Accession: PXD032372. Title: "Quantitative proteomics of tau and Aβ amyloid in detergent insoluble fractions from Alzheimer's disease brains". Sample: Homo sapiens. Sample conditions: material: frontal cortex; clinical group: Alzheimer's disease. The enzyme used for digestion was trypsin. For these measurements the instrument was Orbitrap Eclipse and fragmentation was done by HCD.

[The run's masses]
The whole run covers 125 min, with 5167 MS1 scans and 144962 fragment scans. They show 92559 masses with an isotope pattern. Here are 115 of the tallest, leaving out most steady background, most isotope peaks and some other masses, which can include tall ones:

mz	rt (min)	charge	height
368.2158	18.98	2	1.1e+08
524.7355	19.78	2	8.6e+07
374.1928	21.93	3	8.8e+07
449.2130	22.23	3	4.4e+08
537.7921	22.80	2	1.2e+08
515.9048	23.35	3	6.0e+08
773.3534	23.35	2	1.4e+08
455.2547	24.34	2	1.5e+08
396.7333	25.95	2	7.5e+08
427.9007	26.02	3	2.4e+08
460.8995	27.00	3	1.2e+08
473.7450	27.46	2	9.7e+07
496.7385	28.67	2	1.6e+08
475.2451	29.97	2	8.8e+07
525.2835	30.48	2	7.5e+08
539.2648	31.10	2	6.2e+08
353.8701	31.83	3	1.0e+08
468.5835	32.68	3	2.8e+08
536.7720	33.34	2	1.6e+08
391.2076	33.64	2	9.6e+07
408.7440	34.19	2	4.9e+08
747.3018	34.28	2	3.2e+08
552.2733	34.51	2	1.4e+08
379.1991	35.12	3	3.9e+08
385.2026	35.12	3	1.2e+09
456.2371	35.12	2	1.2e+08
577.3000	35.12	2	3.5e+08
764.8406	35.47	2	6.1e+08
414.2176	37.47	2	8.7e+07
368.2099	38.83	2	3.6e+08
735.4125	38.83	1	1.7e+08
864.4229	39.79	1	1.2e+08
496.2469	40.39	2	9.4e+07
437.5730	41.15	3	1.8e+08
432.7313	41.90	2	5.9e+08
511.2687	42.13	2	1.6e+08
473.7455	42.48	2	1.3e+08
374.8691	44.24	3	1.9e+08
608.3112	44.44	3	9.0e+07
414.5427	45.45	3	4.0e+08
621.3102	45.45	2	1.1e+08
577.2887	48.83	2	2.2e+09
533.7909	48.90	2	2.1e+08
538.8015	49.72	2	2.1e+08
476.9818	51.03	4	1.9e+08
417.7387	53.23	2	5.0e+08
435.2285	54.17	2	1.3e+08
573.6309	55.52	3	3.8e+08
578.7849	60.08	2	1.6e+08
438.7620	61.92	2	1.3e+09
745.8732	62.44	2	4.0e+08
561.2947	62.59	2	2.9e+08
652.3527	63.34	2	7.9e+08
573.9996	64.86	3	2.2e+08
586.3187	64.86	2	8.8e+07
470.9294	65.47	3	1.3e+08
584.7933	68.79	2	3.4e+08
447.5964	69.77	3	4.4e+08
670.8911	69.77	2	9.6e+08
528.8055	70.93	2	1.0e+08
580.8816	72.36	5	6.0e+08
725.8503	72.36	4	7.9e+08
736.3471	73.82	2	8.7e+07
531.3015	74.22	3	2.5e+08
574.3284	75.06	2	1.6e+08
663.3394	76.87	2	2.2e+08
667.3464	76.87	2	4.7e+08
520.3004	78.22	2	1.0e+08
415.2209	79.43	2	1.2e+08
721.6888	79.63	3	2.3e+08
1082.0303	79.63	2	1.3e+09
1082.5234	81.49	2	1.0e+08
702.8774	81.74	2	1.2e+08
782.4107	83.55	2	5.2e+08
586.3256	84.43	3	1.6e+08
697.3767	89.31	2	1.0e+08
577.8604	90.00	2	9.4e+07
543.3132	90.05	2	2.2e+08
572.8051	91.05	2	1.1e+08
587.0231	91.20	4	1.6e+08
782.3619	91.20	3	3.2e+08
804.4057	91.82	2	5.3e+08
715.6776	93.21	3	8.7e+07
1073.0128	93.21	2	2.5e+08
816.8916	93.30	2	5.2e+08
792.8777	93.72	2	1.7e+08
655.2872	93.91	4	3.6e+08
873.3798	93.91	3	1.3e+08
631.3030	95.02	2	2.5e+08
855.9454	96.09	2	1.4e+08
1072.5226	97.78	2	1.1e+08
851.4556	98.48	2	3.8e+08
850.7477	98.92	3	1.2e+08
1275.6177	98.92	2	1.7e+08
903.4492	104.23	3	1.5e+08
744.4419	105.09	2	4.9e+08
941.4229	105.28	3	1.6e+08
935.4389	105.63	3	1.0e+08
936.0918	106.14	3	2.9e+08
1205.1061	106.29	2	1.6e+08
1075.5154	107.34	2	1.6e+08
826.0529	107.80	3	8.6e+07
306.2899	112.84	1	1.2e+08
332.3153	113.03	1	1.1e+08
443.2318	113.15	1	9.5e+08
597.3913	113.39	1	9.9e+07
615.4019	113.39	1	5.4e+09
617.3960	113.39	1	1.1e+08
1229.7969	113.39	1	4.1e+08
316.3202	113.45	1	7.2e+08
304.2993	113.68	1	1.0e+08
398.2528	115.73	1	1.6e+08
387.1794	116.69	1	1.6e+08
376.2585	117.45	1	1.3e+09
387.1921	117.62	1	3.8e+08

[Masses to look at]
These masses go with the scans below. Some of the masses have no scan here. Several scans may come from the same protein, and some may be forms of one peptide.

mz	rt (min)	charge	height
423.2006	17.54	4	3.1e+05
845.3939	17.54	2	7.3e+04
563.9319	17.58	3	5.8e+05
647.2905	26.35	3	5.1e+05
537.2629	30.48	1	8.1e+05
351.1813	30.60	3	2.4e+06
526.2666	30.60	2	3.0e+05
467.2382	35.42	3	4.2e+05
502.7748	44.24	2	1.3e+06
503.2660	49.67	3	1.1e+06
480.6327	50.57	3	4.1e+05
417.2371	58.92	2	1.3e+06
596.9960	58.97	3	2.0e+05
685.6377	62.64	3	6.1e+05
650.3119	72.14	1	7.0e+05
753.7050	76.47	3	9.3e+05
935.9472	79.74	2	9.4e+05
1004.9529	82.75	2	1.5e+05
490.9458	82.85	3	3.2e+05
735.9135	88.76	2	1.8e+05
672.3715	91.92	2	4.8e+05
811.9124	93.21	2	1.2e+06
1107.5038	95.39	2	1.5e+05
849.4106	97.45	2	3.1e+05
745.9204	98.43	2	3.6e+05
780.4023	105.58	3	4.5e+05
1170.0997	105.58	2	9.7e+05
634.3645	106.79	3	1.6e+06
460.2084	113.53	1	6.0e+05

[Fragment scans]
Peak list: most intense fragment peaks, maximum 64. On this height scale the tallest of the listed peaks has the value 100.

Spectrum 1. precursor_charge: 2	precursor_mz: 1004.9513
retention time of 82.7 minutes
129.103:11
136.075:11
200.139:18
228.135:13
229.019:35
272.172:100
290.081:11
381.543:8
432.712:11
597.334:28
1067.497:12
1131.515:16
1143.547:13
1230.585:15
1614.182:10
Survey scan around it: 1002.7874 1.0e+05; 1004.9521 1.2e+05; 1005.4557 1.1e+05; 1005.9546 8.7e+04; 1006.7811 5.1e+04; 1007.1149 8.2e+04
Peptide matches: {"NLSDSDFVM[Oxidation]DGSQPLDPR": "90%"}
Identified fragments: a2 at 200.139, b2 at 228.135, y2 at 272.172, y5 at 597.334, y10 at 1131.515, y11 at 1230.585

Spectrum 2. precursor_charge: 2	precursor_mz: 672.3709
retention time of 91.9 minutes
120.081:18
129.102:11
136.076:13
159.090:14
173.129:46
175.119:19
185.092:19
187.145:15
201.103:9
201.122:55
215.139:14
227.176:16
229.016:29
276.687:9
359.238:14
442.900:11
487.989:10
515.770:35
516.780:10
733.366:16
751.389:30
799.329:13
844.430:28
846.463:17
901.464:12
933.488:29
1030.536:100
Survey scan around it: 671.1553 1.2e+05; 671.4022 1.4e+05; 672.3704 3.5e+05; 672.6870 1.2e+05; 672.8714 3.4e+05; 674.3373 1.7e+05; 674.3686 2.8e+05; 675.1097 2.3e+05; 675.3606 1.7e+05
Peptide matches: {"SLLPSLQMDALR": "99%"}
Identified fragments: a2 at 173.129, y1 at 175.119, PS internal at 185.092, b2 at 201.122, LL internal at 227.176, y3 at 359.238, y9²⁺ at 515.770, y6 at 733.366, y7 at 846.463, y8 at 933.488, y9 at 1030.536

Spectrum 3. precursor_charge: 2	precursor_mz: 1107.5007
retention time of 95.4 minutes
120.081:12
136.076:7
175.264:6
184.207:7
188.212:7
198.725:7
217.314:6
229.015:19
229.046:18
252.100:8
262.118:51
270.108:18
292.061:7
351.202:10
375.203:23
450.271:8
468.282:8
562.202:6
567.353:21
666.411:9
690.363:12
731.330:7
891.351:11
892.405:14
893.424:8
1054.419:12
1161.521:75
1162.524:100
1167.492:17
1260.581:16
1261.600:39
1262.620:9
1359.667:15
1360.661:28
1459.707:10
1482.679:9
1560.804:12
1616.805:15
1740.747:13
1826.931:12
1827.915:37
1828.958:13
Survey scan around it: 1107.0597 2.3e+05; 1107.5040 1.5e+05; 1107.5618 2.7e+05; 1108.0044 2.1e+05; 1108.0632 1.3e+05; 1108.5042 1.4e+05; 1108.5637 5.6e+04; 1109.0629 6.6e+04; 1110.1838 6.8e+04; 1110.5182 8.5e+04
Peptide matches: {"FNIVEEDTVLYC[Carbamidomethyl]YEYEK": "90%"}
Identified fragments: imm(F) at 120.081, imm(Y) at 136.076, b2 at 262.118, b3 at 375.203, y5 at 731.330, y6 at 891.351, y7 at 1054.419, y8 at 1167.492, y13 at 1740.747
Likely interfering peptide: EASVPLGTVVVPGDSDLELC[Carbamidomethyl]R [z=2] - y5 at 690.363, y10 at 1161.521, y11 at 1260.581, y15 at 1616.805, y17 at 1826.931

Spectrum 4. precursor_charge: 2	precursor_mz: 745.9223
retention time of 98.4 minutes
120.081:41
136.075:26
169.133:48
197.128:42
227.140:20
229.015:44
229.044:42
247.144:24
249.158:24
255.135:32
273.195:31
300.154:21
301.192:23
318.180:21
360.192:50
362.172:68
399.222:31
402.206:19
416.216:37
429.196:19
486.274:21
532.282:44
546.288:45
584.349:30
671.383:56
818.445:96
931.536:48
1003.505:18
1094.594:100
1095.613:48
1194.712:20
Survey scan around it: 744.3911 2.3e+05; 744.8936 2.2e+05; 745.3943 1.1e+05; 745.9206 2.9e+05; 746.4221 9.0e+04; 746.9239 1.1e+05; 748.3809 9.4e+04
Peptide matches: {"SLPVYIFSGAPLAR": "90%"}
Identified fragments: imm(F) at 120.081, imm(Y) at 136.075, PVY internal at 360.192, y6 at 584.349, y7 at 671.383, y8 at 818.445, y9 at 931.536, y10 at 1094.594

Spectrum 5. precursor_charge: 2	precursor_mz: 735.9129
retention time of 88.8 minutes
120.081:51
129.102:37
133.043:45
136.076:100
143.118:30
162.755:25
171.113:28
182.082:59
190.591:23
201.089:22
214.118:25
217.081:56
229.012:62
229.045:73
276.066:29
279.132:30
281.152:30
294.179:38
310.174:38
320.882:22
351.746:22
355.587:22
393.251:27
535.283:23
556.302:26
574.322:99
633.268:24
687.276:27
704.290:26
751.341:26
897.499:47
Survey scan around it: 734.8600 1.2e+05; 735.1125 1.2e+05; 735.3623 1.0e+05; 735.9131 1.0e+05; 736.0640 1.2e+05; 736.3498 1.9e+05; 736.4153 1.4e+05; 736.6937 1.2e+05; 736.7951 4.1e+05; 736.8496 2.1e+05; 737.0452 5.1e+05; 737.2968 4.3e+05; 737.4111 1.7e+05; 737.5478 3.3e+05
Peptide matches: {"NVDKVLEVPPVVY": "85%"}
Identified fragments: imm(Y) at 136.076, y1 at 182.082, b2 at 214.118, y2 at 281.152, VPP internal at 294.179, VPPV internal at 393.251, b5 at 556.302, y5 at 574.322, b8 at 897.499

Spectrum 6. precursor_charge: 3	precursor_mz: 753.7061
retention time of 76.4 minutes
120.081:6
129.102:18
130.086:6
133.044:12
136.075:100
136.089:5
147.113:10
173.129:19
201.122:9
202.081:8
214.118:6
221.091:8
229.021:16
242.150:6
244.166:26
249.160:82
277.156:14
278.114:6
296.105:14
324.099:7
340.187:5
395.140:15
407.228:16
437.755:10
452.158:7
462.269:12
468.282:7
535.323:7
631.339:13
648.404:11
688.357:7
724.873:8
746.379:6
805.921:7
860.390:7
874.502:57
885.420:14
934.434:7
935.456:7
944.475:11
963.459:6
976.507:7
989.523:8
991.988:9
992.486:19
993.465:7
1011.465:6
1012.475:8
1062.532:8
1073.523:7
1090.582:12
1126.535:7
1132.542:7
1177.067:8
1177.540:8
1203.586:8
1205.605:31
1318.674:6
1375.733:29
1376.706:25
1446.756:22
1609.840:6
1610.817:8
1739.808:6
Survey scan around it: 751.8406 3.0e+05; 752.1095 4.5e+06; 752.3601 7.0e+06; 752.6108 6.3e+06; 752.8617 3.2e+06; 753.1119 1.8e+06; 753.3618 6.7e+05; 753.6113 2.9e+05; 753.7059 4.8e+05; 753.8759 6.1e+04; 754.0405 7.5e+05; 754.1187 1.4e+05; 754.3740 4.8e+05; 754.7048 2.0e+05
Peptide matches: {"LYGGVC[Carbamidomethyl]YAGIDTDPELKYPK": "99%"}
Identified fragments: y1-H2O at 129.102, y1-NH3 at 130.086, imm(C(cam)) at 133.044, imm(Y) at 136.075, y1 at 147.113, GGV internal at 214.118, YG internal at 221.091, AGI internal at 242.150, y2 at 244.166, a2 at 249.160, b2 at 277.156, YGG internal at 278.114, C[Carbamidomethyl]Y-CO internal at 296.105, C[Carbamidomethyl]Y internal at 324.099, PEL internal at 340.187, C[Carbamidomethyl]YA internal at 395.140, y3 at 407.228, y7²⁺ at 437.755, C[Carbamidomethyl]YAG internal at 452.158, PELK internal at 468.282, y4 at 535.323, y5 at 648.404, y12²⁺ at 688.357, y7 at 874.502, y15²⁺ at 885.420, y17²⁺ at 963.459, y8 at 989.523, y18²⁺ at 991.988, y18²⁺+i at 992.486, y19²⁺ at 1073.523, y9 at 1090.582, y10 at 1205.605, y11 at 1318.674, y12 at 1375.733, y13 at 1446.756, y14 at 1609.840

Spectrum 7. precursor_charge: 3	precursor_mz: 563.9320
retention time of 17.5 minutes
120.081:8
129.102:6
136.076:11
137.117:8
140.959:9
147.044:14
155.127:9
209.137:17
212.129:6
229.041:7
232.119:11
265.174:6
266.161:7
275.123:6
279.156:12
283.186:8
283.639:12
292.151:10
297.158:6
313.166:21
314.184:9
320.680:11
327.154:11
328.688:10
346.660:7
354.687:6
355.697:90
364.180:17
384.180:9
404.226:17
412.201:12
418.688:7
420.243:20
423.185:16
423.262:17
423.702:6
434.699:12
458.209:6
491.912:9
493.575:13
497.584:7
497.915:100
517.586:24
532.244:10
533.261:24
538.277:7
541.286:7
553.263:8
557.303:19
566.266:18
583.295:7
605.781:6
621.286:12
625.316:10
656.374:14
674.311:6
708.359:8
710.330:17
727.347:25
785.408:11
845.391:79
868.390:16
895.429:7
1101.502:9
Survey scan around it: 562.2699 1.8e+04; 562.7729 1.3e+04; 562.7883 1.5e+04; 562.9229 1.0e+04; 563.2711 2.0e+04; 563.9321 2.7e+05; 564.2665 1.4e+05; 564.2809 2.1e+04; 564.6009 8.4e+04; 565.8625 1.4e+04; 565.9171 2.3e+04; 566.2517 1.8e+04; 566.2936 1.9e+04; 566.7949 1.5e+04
Peptide matches: {"AAWILTEDHSFEDR": "90%"}
Identified fragments: imm(F) at 120.081, y4-NH3²⁺ at 275.123, y5²⁺ at 327.154, y4 at 566.266, b6 at 656.374, b7 at 785.408

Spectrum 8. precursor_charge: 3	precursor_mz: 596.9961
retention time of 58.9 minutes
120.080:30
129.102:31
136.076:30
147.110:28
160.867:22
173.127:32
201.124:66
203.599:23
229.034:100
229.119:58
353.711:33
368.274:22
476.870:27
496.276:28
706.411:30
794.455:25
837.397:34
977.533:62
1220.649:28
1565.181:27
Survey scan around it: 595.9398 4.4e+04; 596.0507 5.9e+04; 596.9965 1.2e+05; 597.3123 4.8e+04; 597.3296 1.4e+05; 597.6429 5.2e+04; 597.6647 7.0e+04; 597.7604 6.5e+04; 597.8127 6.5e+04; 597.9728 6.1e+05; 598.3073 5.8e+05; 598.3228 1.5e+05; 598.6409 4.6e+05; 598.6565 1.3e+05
Peptide matches: {"VEVLQKDPSSPLYSVK": "90%"}
Identified fragments: y1-H2O at 129.102, imm(Y) at 136.076, y1 at 147.110, a2 at 201.124, b2 at 229.119, y6²⁺ at 353.711, y4 at 496.276, y6 at 706.411, y9 at 977.533, y11 at 1220.649

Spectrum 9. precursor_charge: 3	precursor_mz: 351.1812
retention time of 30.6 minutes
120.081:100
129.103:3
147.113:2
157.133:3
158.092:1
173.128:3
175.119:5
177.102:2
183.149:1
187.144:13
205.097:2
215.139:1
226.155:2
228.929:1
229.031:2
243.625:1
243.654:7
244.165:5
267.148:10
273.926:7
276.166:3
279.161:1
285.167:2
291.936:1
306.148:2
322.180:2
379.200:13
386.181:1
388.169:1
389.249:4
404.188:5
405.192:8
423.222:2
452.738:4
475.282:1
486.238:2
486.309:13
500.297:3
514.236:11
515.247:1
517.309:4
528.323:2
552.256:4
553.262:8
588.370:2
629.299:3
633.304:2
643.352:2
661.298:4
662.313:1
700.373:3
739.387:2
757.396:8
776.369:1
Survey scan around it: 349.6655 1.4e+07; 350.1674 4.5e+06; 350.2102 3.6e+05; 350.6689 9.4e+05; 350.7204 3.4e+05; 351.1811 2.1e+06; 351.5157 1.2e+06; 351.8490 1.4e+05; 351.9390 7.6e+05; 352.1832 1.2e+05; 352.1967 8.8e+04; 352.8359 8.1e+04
Peptide matches: {"FFGGDRGAPK": "99%"}
Identified fragments: imm(F) at 120.081, y1-H2O at 129.103, y1 at 147.113, FG-CO internal at 177.102, FG internal at 205.097, y2-H2O at 226.155, y2 at 244.165, a2 at 267.148, RGA internal at 285.167, y6²⁺ at 322.180, y8²⁺ at 379.200, GGDR internal at 386.181, y9²⁺ at 452.738, y5 at 528.323, y6 at 643.352, y7 at 700.373, y8-H2O at 739.387, y8 at 757.396

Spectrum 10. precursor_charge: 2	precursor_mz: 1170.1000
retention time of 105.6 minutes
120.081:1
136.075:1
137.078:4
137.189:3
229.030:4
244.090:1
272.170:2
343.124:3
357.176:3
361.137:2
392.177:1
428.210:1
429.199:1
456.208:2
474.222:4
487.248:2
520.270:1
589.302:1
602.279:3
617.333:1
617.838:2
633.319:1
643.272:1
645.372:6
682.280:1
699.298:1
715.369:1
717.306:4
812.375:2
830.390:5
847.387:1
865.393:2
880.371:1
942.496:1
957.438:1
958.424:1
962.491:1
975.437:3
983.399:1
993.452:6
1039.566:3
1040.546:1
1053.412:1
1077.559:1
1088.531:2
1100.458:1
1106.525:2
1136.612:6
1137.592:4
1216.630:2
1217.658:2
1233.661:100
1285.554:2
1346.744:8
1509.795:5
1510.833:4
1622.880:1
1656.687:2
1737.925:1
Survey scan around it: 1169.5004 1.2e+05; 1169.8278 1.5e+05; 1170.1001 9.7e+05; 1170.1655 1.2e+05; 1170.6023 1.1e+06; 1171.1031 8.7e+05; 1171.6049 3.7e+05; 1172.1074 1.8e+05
Peptide matches: {"DSSALQDLYIPPPPAEPYIPR": "99%"}
Identified fragments: imm(Y) at 136.075, QD internal at 244.090, y2 at 272.170, b4-H2O at 343.124, LQD internal at 357.176, b4 at 361.137, b5-H2O at 456.208, b5 at 474.222, PPPPAE internal at 589.302, b6 at 602.279, y11²⁺ at 617.333, y11²⁺+i at 617.838, y5 at 645.372, b7-H2O at 699.298, b7 at 717.306, b8-H2O at 812.375, b8 at 830.390, y8 at 942.496, b9-H2O at 975.437, b9 at 993.452, y9 at 1039.566, b10-H2O at 1088.531, b10 at 1106.525, y10 at 1136.612, y11-NH3 at 1216.630, y11 at 1233.661, y12 at 1346.744, y13 at 1509.795, y14 at 1622.880, y15 at 1737.925

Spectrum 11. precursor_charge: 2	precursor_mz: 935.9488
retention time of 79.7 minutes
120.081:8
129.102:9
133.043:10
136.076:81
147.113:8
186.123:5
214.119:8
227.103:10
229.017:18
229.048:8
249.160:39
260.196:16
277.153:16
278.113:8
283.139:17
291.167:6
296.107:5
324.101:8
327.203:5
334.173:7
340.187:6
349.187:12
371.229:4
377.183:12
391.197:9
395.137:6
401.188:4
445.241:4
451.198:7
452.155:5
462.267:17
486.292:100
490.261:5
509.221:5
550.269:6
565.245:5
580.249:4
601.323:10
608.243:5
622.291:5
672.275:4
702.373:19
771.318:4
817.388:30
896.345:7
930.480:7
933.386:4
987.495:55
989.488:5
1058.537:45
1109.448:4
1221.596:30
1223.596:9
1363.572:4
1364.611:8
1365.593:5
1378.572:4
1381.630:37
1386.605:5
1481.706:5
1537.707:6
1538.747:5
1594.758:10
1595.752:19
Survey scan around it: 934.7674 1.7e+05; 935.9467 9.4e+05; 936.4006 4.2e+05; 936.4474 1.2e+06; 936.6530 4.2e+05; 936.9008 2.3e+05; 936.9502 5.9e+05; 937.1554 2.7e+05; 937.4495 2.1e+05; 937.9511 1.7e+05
Relative to scan 6, this peptide measures about 388.21 Da lighter. The peaks in common include that scan's b2 and y1. Shifted by that mass: scan 6's y5 to 260.196 (y2 here), y7 to 486.292 (y4 here), y8 to 601.323 (y5 here), y9 to 702.373 (y6 here), y10 to 817.388 (y7 here).
Peptide matches: {"LYGGVC[Carbamidomethyl]YAGIDTDPELK": "99%"}
Identified fragments: y1-H2O at 129.102, imm(C(cam)) at 133.043, imm(Y) at 136.076, y1 at 147.113, GGV internal at 214.119, PE internal at 227.103, a2 at 249.160, y2 at 260.196, b2 at 277.153, YGG internal at 278.113, C[Carbamidomethyl]Y-CO internal at 296.107, C[Carbamidomethyl]Y internal at 324.101, b3 at 334.173, PEL internal at 340.187, y3-H2O at 371.229, YGGV internal at 377.183, b4 at 391.197, C[Carbamidomethyl]YA internal at 395.137, C[Carbamidomethyl]YAG internal at 452.155, a5 at 462.267, y4 at 486.292, b5 at 490.261, y5 at 601.323, y6 at 702.373, y7 at 817.388, y8 at 930.480, y9 at 987.495, y10 at 1058.537, y11 at 1221.596, y12-NH3 at 1364.611, y12 at 1381.630, y14 at 1537.707, y15 at 1594.758, y15+i at 1595.752

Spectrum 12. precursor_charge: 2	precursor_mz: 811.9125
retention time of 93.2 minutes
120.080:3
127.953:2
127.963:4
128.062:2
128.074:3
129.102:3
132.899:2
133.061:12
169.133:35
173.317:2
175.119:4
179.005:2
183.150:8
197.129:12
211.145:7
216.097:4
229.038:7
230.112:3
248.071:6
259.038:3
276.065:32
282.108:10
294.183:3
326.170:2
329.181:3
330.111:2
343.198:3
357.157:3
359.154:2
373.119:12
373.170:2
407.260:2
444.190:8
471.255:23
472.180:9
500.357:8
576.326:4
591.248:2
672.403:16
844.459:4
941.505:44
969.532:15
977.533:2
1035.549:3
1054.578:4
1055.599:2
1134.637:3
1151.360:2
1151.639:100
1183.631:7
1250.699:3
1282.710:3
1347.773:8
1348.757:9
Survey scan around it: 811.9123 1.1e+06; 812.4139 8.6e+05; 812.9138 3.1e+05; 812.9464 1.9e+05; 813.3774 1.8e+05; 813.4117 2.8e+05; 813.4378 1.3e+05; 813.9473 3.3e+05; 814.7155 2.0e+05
Peptide matches: {"DC[Carbamidomethyl]PVPLPGDGDLLVR": "99%"}
Identified fragments: PV-CO internal at 169.133, y1 at 175.119, PL-CO internal at 183.150, PV internal at 197.129, PL internal at 211.145, a2 at 248.071, b2 at 276.065, PVP internal at 294.183, C[Carbamidomethyl]PV internal at 357.157, b3 at 373.119, a4 at 444.190, y9²⁺ at 471.255, b4 at 472.180, y4 at 500.357, y11²⁺ at 576.326, y6 at 672.403, y8 at 844.459, y9 at 941.505, y10 at 1054.578, y11 at 1151.639, y12 at 1250.699, y13 at 1347.773

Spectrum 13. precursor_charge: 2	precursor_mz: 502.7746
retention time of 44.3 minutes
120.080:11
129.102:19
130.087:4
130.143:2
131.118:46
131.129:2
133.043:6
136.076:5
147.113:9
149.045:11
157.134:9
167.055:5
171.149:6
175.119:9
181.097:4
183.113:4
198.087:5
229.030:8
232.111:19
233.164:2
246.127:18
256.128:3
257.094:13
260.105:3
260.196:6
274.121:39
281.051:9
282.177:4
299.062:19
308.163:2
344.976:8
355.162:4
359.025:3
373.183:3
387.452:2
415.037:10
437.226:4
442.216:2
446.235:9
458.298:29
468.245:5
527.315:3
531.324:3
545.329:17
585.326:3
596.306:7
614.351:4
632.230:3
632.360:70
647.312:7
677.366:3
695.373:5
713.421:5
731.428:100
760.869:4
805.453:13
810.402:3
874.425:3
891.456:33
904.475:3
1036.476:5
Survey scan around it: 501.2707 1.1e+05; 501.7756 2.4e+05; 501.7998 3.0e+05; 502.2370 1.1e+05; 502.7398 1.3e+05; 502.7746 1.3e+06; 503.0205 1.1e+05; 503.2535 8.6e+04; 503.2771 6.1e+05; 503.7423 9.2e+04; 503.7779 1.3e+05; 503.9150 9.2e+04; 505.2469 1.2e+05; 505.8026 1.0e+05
Peptide matches: {"LC[Carbamidomethyl]VSSPTIK": "99%"}
Identified fragments: y1-H2O at 129.102, y1-NH3 at 130.087, imm(C(cam)) at 133.043, y1 at 147.113, C[Carbamidomethyl]V-CO internal at 232.111, a2 at 246.127, C[Carbamidomethyl]V internal at 260.105, y2 at 260.196, b2 at 274.121, y8-H2O²⁺ at 437.226, b4-H2O at 442.216, y8²⁺ at 446.235, y4 at 458.298, y5-H2O at 527.315, y5 at 545.329, y6-H2O at 614.351, y6 at 632.360, y7-H2O at 713.421, y7 at 731.428, y8-NH3 at 874.425, y8 at 891.456

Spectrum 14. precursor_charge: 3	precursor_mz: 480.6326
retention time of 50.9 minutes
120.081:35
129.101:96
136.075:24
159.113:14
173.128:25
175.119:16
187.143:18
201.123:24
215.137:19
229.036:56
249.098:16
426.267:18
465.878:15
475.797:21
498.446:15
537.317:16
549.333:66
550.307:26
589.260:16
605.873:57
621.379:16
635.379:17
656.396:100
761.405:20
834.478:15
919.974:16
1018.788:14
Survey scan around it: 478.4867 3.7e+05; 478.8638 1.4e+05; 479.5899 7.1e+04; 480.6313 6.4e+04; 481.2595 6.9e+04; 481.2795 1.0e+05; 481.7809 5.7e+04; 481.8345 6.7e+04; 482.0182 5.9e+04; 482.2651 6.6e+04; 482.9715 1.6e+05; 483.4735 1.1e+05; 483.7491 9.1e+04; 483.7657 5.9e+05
Peptide matches: {"KTIFVGGVPRPLR": "99%"}
Identified fragments: imm(F) at 120.081, y1 at 175.119, TI-CO internal at 187.143, TI internal at 215.137, y8²⁺ at 426.267, y9²⁺ at 475.797, y10²⁺ at 549.333, y11²⁺ at 605.873, y5-NH3 at 621.379, y12²⁺ at 656.396

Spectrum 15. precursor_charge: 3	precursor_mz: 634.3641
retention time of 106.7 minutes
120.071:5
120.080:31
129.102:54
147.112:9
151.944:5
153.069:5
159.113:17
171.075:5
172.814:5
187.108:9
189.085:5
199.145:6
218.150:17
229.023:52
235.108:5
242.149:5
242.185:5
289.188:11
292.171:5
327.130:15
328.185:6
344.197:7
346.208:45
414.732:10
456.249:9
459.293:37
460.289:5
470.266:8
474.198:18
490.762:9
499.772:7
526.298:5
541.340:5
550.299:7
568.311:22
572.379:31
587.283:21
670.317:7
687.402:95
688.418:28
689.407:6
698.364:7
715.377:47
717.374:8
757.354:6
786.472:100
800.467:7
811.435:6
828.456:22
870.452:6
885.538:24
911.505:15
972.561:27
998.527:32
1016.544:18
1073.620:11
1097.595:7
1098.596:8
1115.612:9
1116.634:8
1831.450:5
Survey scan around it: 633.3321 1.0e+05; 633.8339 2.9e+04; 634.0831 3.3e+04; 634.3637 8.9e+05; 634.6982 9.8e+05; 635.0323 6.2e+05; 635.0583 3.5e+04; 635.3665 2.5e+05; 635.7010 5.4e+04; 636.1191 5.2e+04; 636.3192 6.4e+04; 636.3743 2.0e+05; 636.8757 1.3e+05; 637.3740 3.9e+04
Peptide matches: {"KLPNDFLTSVVDLIGAAK": "99%"}
Identified fragments: imm(F) at 120.080, y1-H2O at 129.102, y1 at 147.112, SV-CO internal at 159.113, TS-H2O internal at 171.075, SV internal at 187.108, TS internal at 189.085, VV internal at 199.145, y2 at 218.150, IGA internal at 242.149, b2 at 242.185, y3 at 289.188, PND internal at 327.130, VDL internal at 328.185, y4 at 346.208, b7²⁺ at 414.732, b8-H2O²⁺ at 456.249, y5 at 459.293, PNDF internal at 474.198, b9-H2O²⁺ at 499.772, b5-H2O at 550.299, b5 at 568.311, y6 at 572.379, PNDFL internal at 587.283, y7 at 687.402, b6 at 715.377, y8 at 786.472, a7 at 800.467, b7-NH3 at 811.435, b7 at 828.456, y9 at 885.538, b8-H2O at 911.505, y10 at 972.561, b9-H2O at 998.527, b9 at 1016.544, y11 at 1073.620, b10-H2O at 1097.595, b10-NH3 at 1098.596, b10 at 1115.612

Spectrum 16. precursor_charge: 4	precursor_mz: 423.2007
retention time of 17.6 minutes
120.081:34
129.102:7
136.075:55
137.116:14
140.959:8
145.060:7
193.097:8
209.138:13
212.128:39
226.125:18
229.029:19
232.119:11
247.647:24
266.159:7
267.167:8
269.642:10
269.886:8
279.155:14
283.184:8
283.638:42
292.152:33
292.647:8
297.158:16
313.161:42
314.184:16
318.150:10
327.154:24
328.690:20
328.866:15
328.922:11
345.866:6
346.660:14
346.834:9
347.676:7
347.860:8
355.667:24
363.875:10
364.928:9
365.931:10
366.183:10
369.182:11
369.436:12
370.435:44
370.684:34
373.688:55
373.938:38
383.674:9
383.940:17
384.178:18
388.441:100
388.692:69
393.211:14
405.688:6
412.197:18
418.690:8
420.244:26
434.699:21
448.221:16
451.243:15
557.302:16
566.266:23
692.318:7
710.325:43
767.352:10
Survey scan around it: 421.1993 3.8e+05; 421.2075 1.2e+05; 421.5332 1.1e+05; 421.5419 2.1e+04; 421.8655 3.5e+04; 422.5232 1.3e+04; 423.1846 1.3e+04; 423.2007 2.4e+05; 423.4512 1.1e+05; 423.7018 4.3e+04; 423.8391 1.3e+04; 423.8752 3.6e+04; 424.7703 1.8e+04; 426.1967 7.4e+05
Peptide matches: {"AAWILTEDHSFEDR": "60%"}
Identified fragments: imm(F) at 120.081, y5²⁺ at 327.154, y4 at 566.266

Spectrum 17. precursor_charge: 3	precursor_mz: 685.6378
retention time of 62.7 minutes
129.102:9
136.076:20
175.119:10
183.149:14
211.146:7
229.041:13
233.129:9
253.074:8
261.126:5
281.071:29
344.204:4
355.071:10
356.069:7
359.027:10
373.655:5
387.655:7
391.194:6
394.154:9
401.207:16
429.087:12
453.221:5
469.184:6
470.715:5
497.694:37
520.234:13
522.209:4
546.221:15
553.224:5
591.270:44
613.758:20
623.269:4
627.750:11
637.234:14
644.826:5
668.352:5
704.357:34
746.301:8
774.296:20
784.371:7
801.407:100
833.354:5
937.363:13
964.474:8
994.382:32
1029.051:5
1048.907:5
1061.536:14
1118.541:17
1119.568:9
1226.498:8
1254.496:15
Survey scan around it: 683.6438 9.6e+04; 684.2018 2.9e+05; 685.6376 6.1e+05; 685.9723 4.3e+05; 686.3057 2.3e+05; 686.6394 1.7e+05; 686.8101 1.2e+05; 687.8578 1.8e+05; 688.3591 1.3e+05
Peptide matches: {"C[Pyro-carbamidomethyl]HLQDHYGPYPLAESER": "75%"}
Identified fragments: imm(Y) at 136.076, y1 at 175.119, PL-CO internal at 183.149, PL internal at 211.146, a2 at 253.074, b2 at 281.071, b6²⁺ at 387.655, y3 at 391.194, b3 at 394.154, y7²⁺ at 401.207, b7²⁺ at 469.184, b8²⁺ at 497.694, y4 at 520.234, b4 at 522.209, b9²⁺ at 546.221, y5 at 591.270, b10²⁺ at 627.750, b5 at 637.234, y6 at 704.357, a6 at 746.301, b6 at 774.296, y7-NH3 at 784.371, y7 at 801.407, b7 at 937.363, y8 at 964.474, b8 at 994.382, y9 at 1061.536, y10 at 1118.541, a10 at 1226.498, b10 at 1254.496

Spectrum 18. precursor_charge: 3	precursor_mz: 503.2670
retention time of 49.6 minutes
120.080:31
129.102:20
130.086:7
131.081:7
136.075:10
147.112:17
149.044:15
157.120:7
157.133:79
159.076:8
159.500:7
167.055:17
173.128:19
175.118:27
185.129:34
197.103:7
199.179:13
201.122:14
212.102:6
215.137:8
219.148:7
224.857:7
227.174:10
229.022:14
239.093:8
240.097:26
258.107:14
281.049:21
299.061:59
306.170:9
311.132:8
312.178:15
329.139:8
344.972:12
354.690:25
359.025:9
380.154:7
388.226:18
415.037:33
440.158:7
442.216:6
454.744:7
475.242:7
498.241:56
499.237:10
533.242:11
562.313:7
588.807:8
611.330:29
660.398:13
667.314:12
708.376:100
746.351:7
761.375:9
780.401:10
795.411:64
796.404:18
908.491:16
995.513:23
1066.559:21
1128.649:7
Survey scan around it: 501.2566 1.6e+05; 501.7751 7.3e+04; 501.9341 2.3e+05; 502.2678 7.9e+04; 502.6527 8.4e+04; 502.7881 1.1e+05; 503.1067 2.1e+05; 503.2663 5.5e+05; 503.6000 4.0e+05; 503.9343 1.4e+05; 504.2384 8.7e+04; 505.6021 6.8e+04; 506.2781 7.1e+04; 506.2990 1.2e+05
Peptide matches: {"ALEQASLSPLGEHR": "99%"}
Identified fragments: AS-CO internal at 131.081, a2 at 157.133, AS internal at 159.076, SL-CO internal at 173.128, y1 at 175.118, b2 at 185.129, SL internal at 201.122, EQ-H2O internal at 240.097, EQ internal at 258.107, y5²⁺ at 306.170, y2 at 312.178, y6²⁺ at 354.690, y8²⁺ at 454.744, y4 at 498.241, y11-H2O²⁺ at 588.807, y5 at 611.330, y6 at 708.376, y7 at 795.411, y8 at 908.491, y9 at 995.513, y10 at 1066.559

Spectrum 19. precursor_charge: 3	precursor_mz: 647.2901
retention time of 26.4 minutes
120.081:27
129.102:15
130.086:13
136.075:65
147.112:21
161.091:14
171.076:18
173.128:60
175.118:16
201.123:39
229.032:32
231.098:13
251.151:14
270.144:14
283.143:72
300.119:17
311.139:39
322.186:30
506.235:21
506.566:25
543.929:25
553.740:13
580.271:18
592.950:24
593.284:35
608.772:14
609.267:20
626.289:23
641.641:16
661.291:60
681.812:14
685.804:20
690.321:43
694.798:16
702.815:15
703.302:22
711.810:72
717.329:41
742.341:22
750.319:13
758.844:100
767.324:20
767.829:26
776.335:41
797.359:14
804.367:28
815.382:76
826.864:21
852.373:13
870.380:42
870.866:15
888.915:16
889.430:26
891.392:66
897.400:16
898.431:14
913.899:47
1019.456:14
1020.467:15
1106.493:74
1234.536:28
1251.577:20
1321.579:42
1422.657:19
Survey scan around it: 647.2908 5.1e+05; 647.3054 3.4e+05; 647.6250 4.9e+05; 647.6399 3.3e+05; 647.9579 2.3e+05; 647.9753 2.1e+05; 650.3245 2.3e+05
Peptide matches: {"LSSTETSQSQSSHEEFR": "99%"}
Identified fragments: imm(F) at 120.081, a2 at 173.128, y1 at 175.118, b2 at 201.123, TE internal at 231.098, b3-H2O at 270.144, y2 at 322.186, y9²⁺ at 553.740, y4 at 580.271, y10-H2O²⁺ at 608.772, y10-NH3²⁺ at 609.267, y11²⁺ at 661.291, y12-H2O²⁺ at 702.815, y12-NH3²⁺ at 703.302, y12²⁺ at 711.810, y5 at 717.329, y13-H2O²⁺ at 767.324, y13-NH3²⁺ at 767.829, y13²⁺ at 776.335, y6 at 804.367, y14²⁺ at 826.864, y15²⁺ at 870.380, y7 at 891.392, y16²⁺ at 913.899, y8 at 1019.456, y8+i at 1020.467, y9 at 1106.493, y10 at 1234.536, y11 at 1321.579

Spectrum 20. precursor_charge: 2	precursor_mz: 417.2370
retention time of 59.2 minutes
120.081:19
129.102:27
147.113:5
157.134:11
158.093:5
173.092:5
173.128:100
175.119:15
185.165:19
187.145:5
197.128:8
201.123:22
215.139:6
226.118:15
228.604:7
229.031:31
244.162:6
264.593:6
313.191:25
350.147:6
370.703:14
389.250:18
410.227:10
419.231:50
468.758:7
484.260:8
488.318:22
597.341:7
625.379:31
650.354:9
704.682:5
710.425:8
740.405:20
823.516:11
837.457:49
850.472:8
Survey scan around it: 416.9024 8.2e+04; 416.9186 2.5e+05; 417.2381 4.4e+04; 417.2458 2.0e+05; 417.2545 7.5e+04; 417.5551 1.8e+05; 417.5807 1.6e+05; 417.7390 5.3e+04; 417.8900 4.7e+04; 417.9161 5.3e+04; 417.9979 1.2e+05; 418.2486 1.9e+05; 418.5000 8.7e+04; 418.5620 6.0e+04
Peptide matches: no peptide assigned
Some peaks fit a peptide that may have been co-isolated: SLLVPDHVITR [z=3] - y1 at 175.119, b2 at 201.123, y3 at 389.250, y4 at 488.318, y5 at 625.379, y6 at 740.405, y7 at 837.457

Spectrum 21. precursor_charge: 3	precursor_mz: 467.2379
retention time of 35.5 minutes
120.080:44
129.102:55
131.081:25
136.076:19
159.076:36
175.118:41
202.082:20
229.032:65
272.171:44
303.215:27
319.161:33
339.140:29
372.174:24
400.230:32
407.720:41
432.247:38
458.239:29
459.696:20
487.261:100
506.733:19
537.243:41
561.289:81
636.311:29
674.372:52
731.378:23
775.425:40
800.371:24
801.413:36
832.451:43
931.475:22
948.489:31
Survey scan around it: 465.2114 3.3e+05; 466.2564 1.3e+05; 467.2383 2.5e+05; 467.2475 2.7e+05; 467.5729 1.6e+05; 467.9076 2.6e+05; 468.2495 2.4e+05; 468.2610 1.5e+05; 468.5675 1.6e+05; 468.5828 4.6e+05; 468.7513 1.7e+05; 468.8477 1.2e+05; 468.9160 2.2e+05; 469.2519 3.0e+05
Peptide matches: {"LNSHFSNLSQPR": "90%"}
Identified fragments: imm(F) at 120.080, y1 at 175.118, y2 at 272.171, NSH internal at 339.140, y3 at 400.230, y4 at 487.261, b7 at 800.371, y7 at 801.413, y8 at 948.489

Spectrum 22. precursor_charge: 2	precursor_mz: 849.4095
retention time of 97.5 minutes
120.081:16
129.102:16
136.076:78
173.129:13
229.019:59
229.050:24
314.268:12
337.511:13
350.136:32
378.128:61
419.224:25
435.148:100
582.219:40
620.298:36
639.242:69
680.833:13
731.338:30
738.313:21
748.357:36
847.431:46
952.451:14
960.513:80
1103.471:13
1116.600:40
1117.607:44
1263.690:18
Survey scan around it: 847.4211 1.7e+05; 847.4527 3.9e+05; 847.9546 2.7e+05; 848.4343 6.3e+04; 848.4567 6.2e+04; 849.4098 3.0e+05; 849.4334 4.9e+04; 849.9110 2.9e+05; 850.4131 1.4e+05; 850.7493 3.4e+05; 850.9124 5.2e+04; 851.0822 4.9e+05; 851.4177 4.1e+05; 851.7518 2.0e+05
Peptide matches: {"[Acetyl]-GDYGFGVLVQSNTGNK": "99%"}
Identified fragments: imm(F) at 120.081, y1-H2O at 129.102, imm(Y) at 136.076, a3 at 350.136, b3 at 378.128, y4 at 419.224, b4 at 435.148, b5 at 582.219, y6 at 620.298, b6 at 639.242, y7-NH3 at 731.338, b7 at 738.313, y7 at 748.357, y8 at 847.431, y9 at 960.513, y11 at 1116.600, y11+i at 1117.607

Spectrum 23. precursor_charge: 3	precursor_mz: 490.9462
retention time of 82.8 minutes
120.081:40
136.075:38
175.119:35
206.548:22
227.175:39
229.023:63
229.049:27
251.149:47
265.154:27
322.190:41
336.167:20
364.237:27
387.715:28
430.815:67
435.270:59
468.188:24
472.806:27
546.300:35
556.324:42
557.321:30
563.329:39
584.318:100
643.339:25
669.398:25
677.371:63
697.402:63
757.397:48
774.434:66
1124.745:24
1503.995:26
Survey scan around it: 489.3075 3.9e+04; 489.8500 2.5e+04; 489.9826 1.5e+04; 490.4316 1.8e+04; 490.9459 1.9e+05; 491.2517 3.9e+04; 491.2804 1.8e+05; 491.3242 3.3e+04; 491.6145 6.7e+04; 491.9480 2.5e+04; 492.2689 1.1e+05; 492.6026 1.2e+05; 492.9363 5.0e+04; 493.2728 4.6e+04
Peptide matches: {"LHLGYLPNQLFR": "99%"}
Identified fragments: imm(F) at 120.081, imm(Y) at 136.075, y1 at 175.119, b2 at 251.149, y2 at 322.190, b3 at 364.237, y6²⁺ at 387.715, y3 at 435.270, y4-NH3 at 546.300, a5 at 556.324, y4 at 563.329, b5 at 584.318, y5 at 677.371, b6 at 697.402, y6-NH3 at 757.397, y6 at 774.434

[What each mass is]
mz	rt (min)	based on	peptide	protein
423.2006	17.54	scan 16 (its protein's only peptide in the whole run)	AAWILTEDHSFEDR (uncertain)	RYR1, if the peptide is right (rests on one peptide)
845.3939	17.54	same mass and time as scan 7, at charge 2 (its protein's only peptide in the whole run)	AAWILTEDHSFEDR	RYR1 (rests on one peptide)
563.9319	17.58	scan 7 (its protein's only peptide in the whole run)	AAWILTEDHSFEDR	RYR1 (rests on one peptide)
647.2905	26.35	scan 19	LSSTETSQSQSSHEEFR	CNKSR2
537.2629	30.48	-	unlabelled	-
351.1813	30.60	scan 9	FFGGDRGAPK	MBP
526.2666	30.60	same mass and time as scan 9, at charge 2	FFGGDRGAPK	MBP
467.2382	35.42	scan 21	LNSHFSNLSQPR	DDX25
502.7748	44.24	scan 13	LC[Carbamidomethyl]VSSPTIK	CPEB4 (or a close relative)
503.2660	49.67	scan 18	ALEQASLSPLGEHR	CNKSR2
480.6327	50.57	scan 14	KTIFVGGVPRPLR	CPEB4 (or a close relative)
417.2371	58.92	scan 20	unlabelled	-
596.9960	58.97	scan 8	VEVLQKDPSSPLYSVK	DDX25
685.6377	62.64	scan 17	C[Pyro-carbamidomethyl]HLQDHYGPYPLAESER (uncertain)	CNKSR2, if the peptide is right
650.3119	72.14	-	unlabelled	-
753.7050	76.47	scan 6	LYGGVC[Carbamidomethyl]YAGIDTDPELKYPK	CPEB4 (or a close relative)
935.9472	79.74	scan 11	LYGGVC[Carbamidomethyl]YAGIDTDPELK	CPEB4 (or a close relative)
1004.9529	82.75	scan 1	NLSDSDFVM[Oxidation]DGSQPLDPR	CPEB4 (or a close relative)
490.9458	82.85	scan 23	LHLGYLPNQLFR	DDX1
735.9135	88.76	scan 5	NVDKVLEVPPVVY	ACOT7
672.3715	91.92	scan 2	SLLPSLQMDALR	CNKSR2
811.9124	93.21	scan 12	DC[Carbamidomethyl]PVPLPGDGDLLVR	PTGR3
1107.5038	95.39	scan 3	FNIVEEDTVLYC[Carbamidomethyl]YEYEK	CNKSR2
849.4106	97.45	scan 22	[Acetyl]-GDYGFGVLVQSNTGNK	CPEB4
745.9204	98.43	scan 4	SLPVYIFSGAPLAR	SLITRK4
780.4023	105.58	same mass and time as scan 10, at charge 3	DSSALQDLYIPPPPAEPYIPR	CNKSR2
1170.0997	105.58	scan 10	DSSALQDLYIPPPPAEPYIPR	CNKSR2
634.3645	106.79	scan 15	KLPNDFLTSVVDLIGAAK	CNKSR2
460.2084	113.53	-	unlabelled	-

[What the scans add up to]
- Scans 1, 6, 11, 13, 14 and 22: 6 peptides of Cytoplasmic polyadenylation element-binding protein 4 (CPEB4, Q17RY0). These scans cover residues 2-17, 544-552, 562-592 and 603-622 of its 729 residues. 5 of the peptides could also come from a close relative.
- Scans 2, 3, 10, 15, 18 and 19: 6 peptides of Connector enhancer of kinase suppressor of ras 2 (CNKSR2, Q8WXI2). These scans cover residues 119-136, 344-364, 403-419, 510-521, 730-746 and 915-928 of its 1034 residues. Scan 17 may belong here too.
- Scans 8 and 21: 2 peptides of ATP-dependent RNA helicase DDX25 (DDX25, Q9UHL0). These scans cover residues 18-29 and 82-97 of its 483 residues.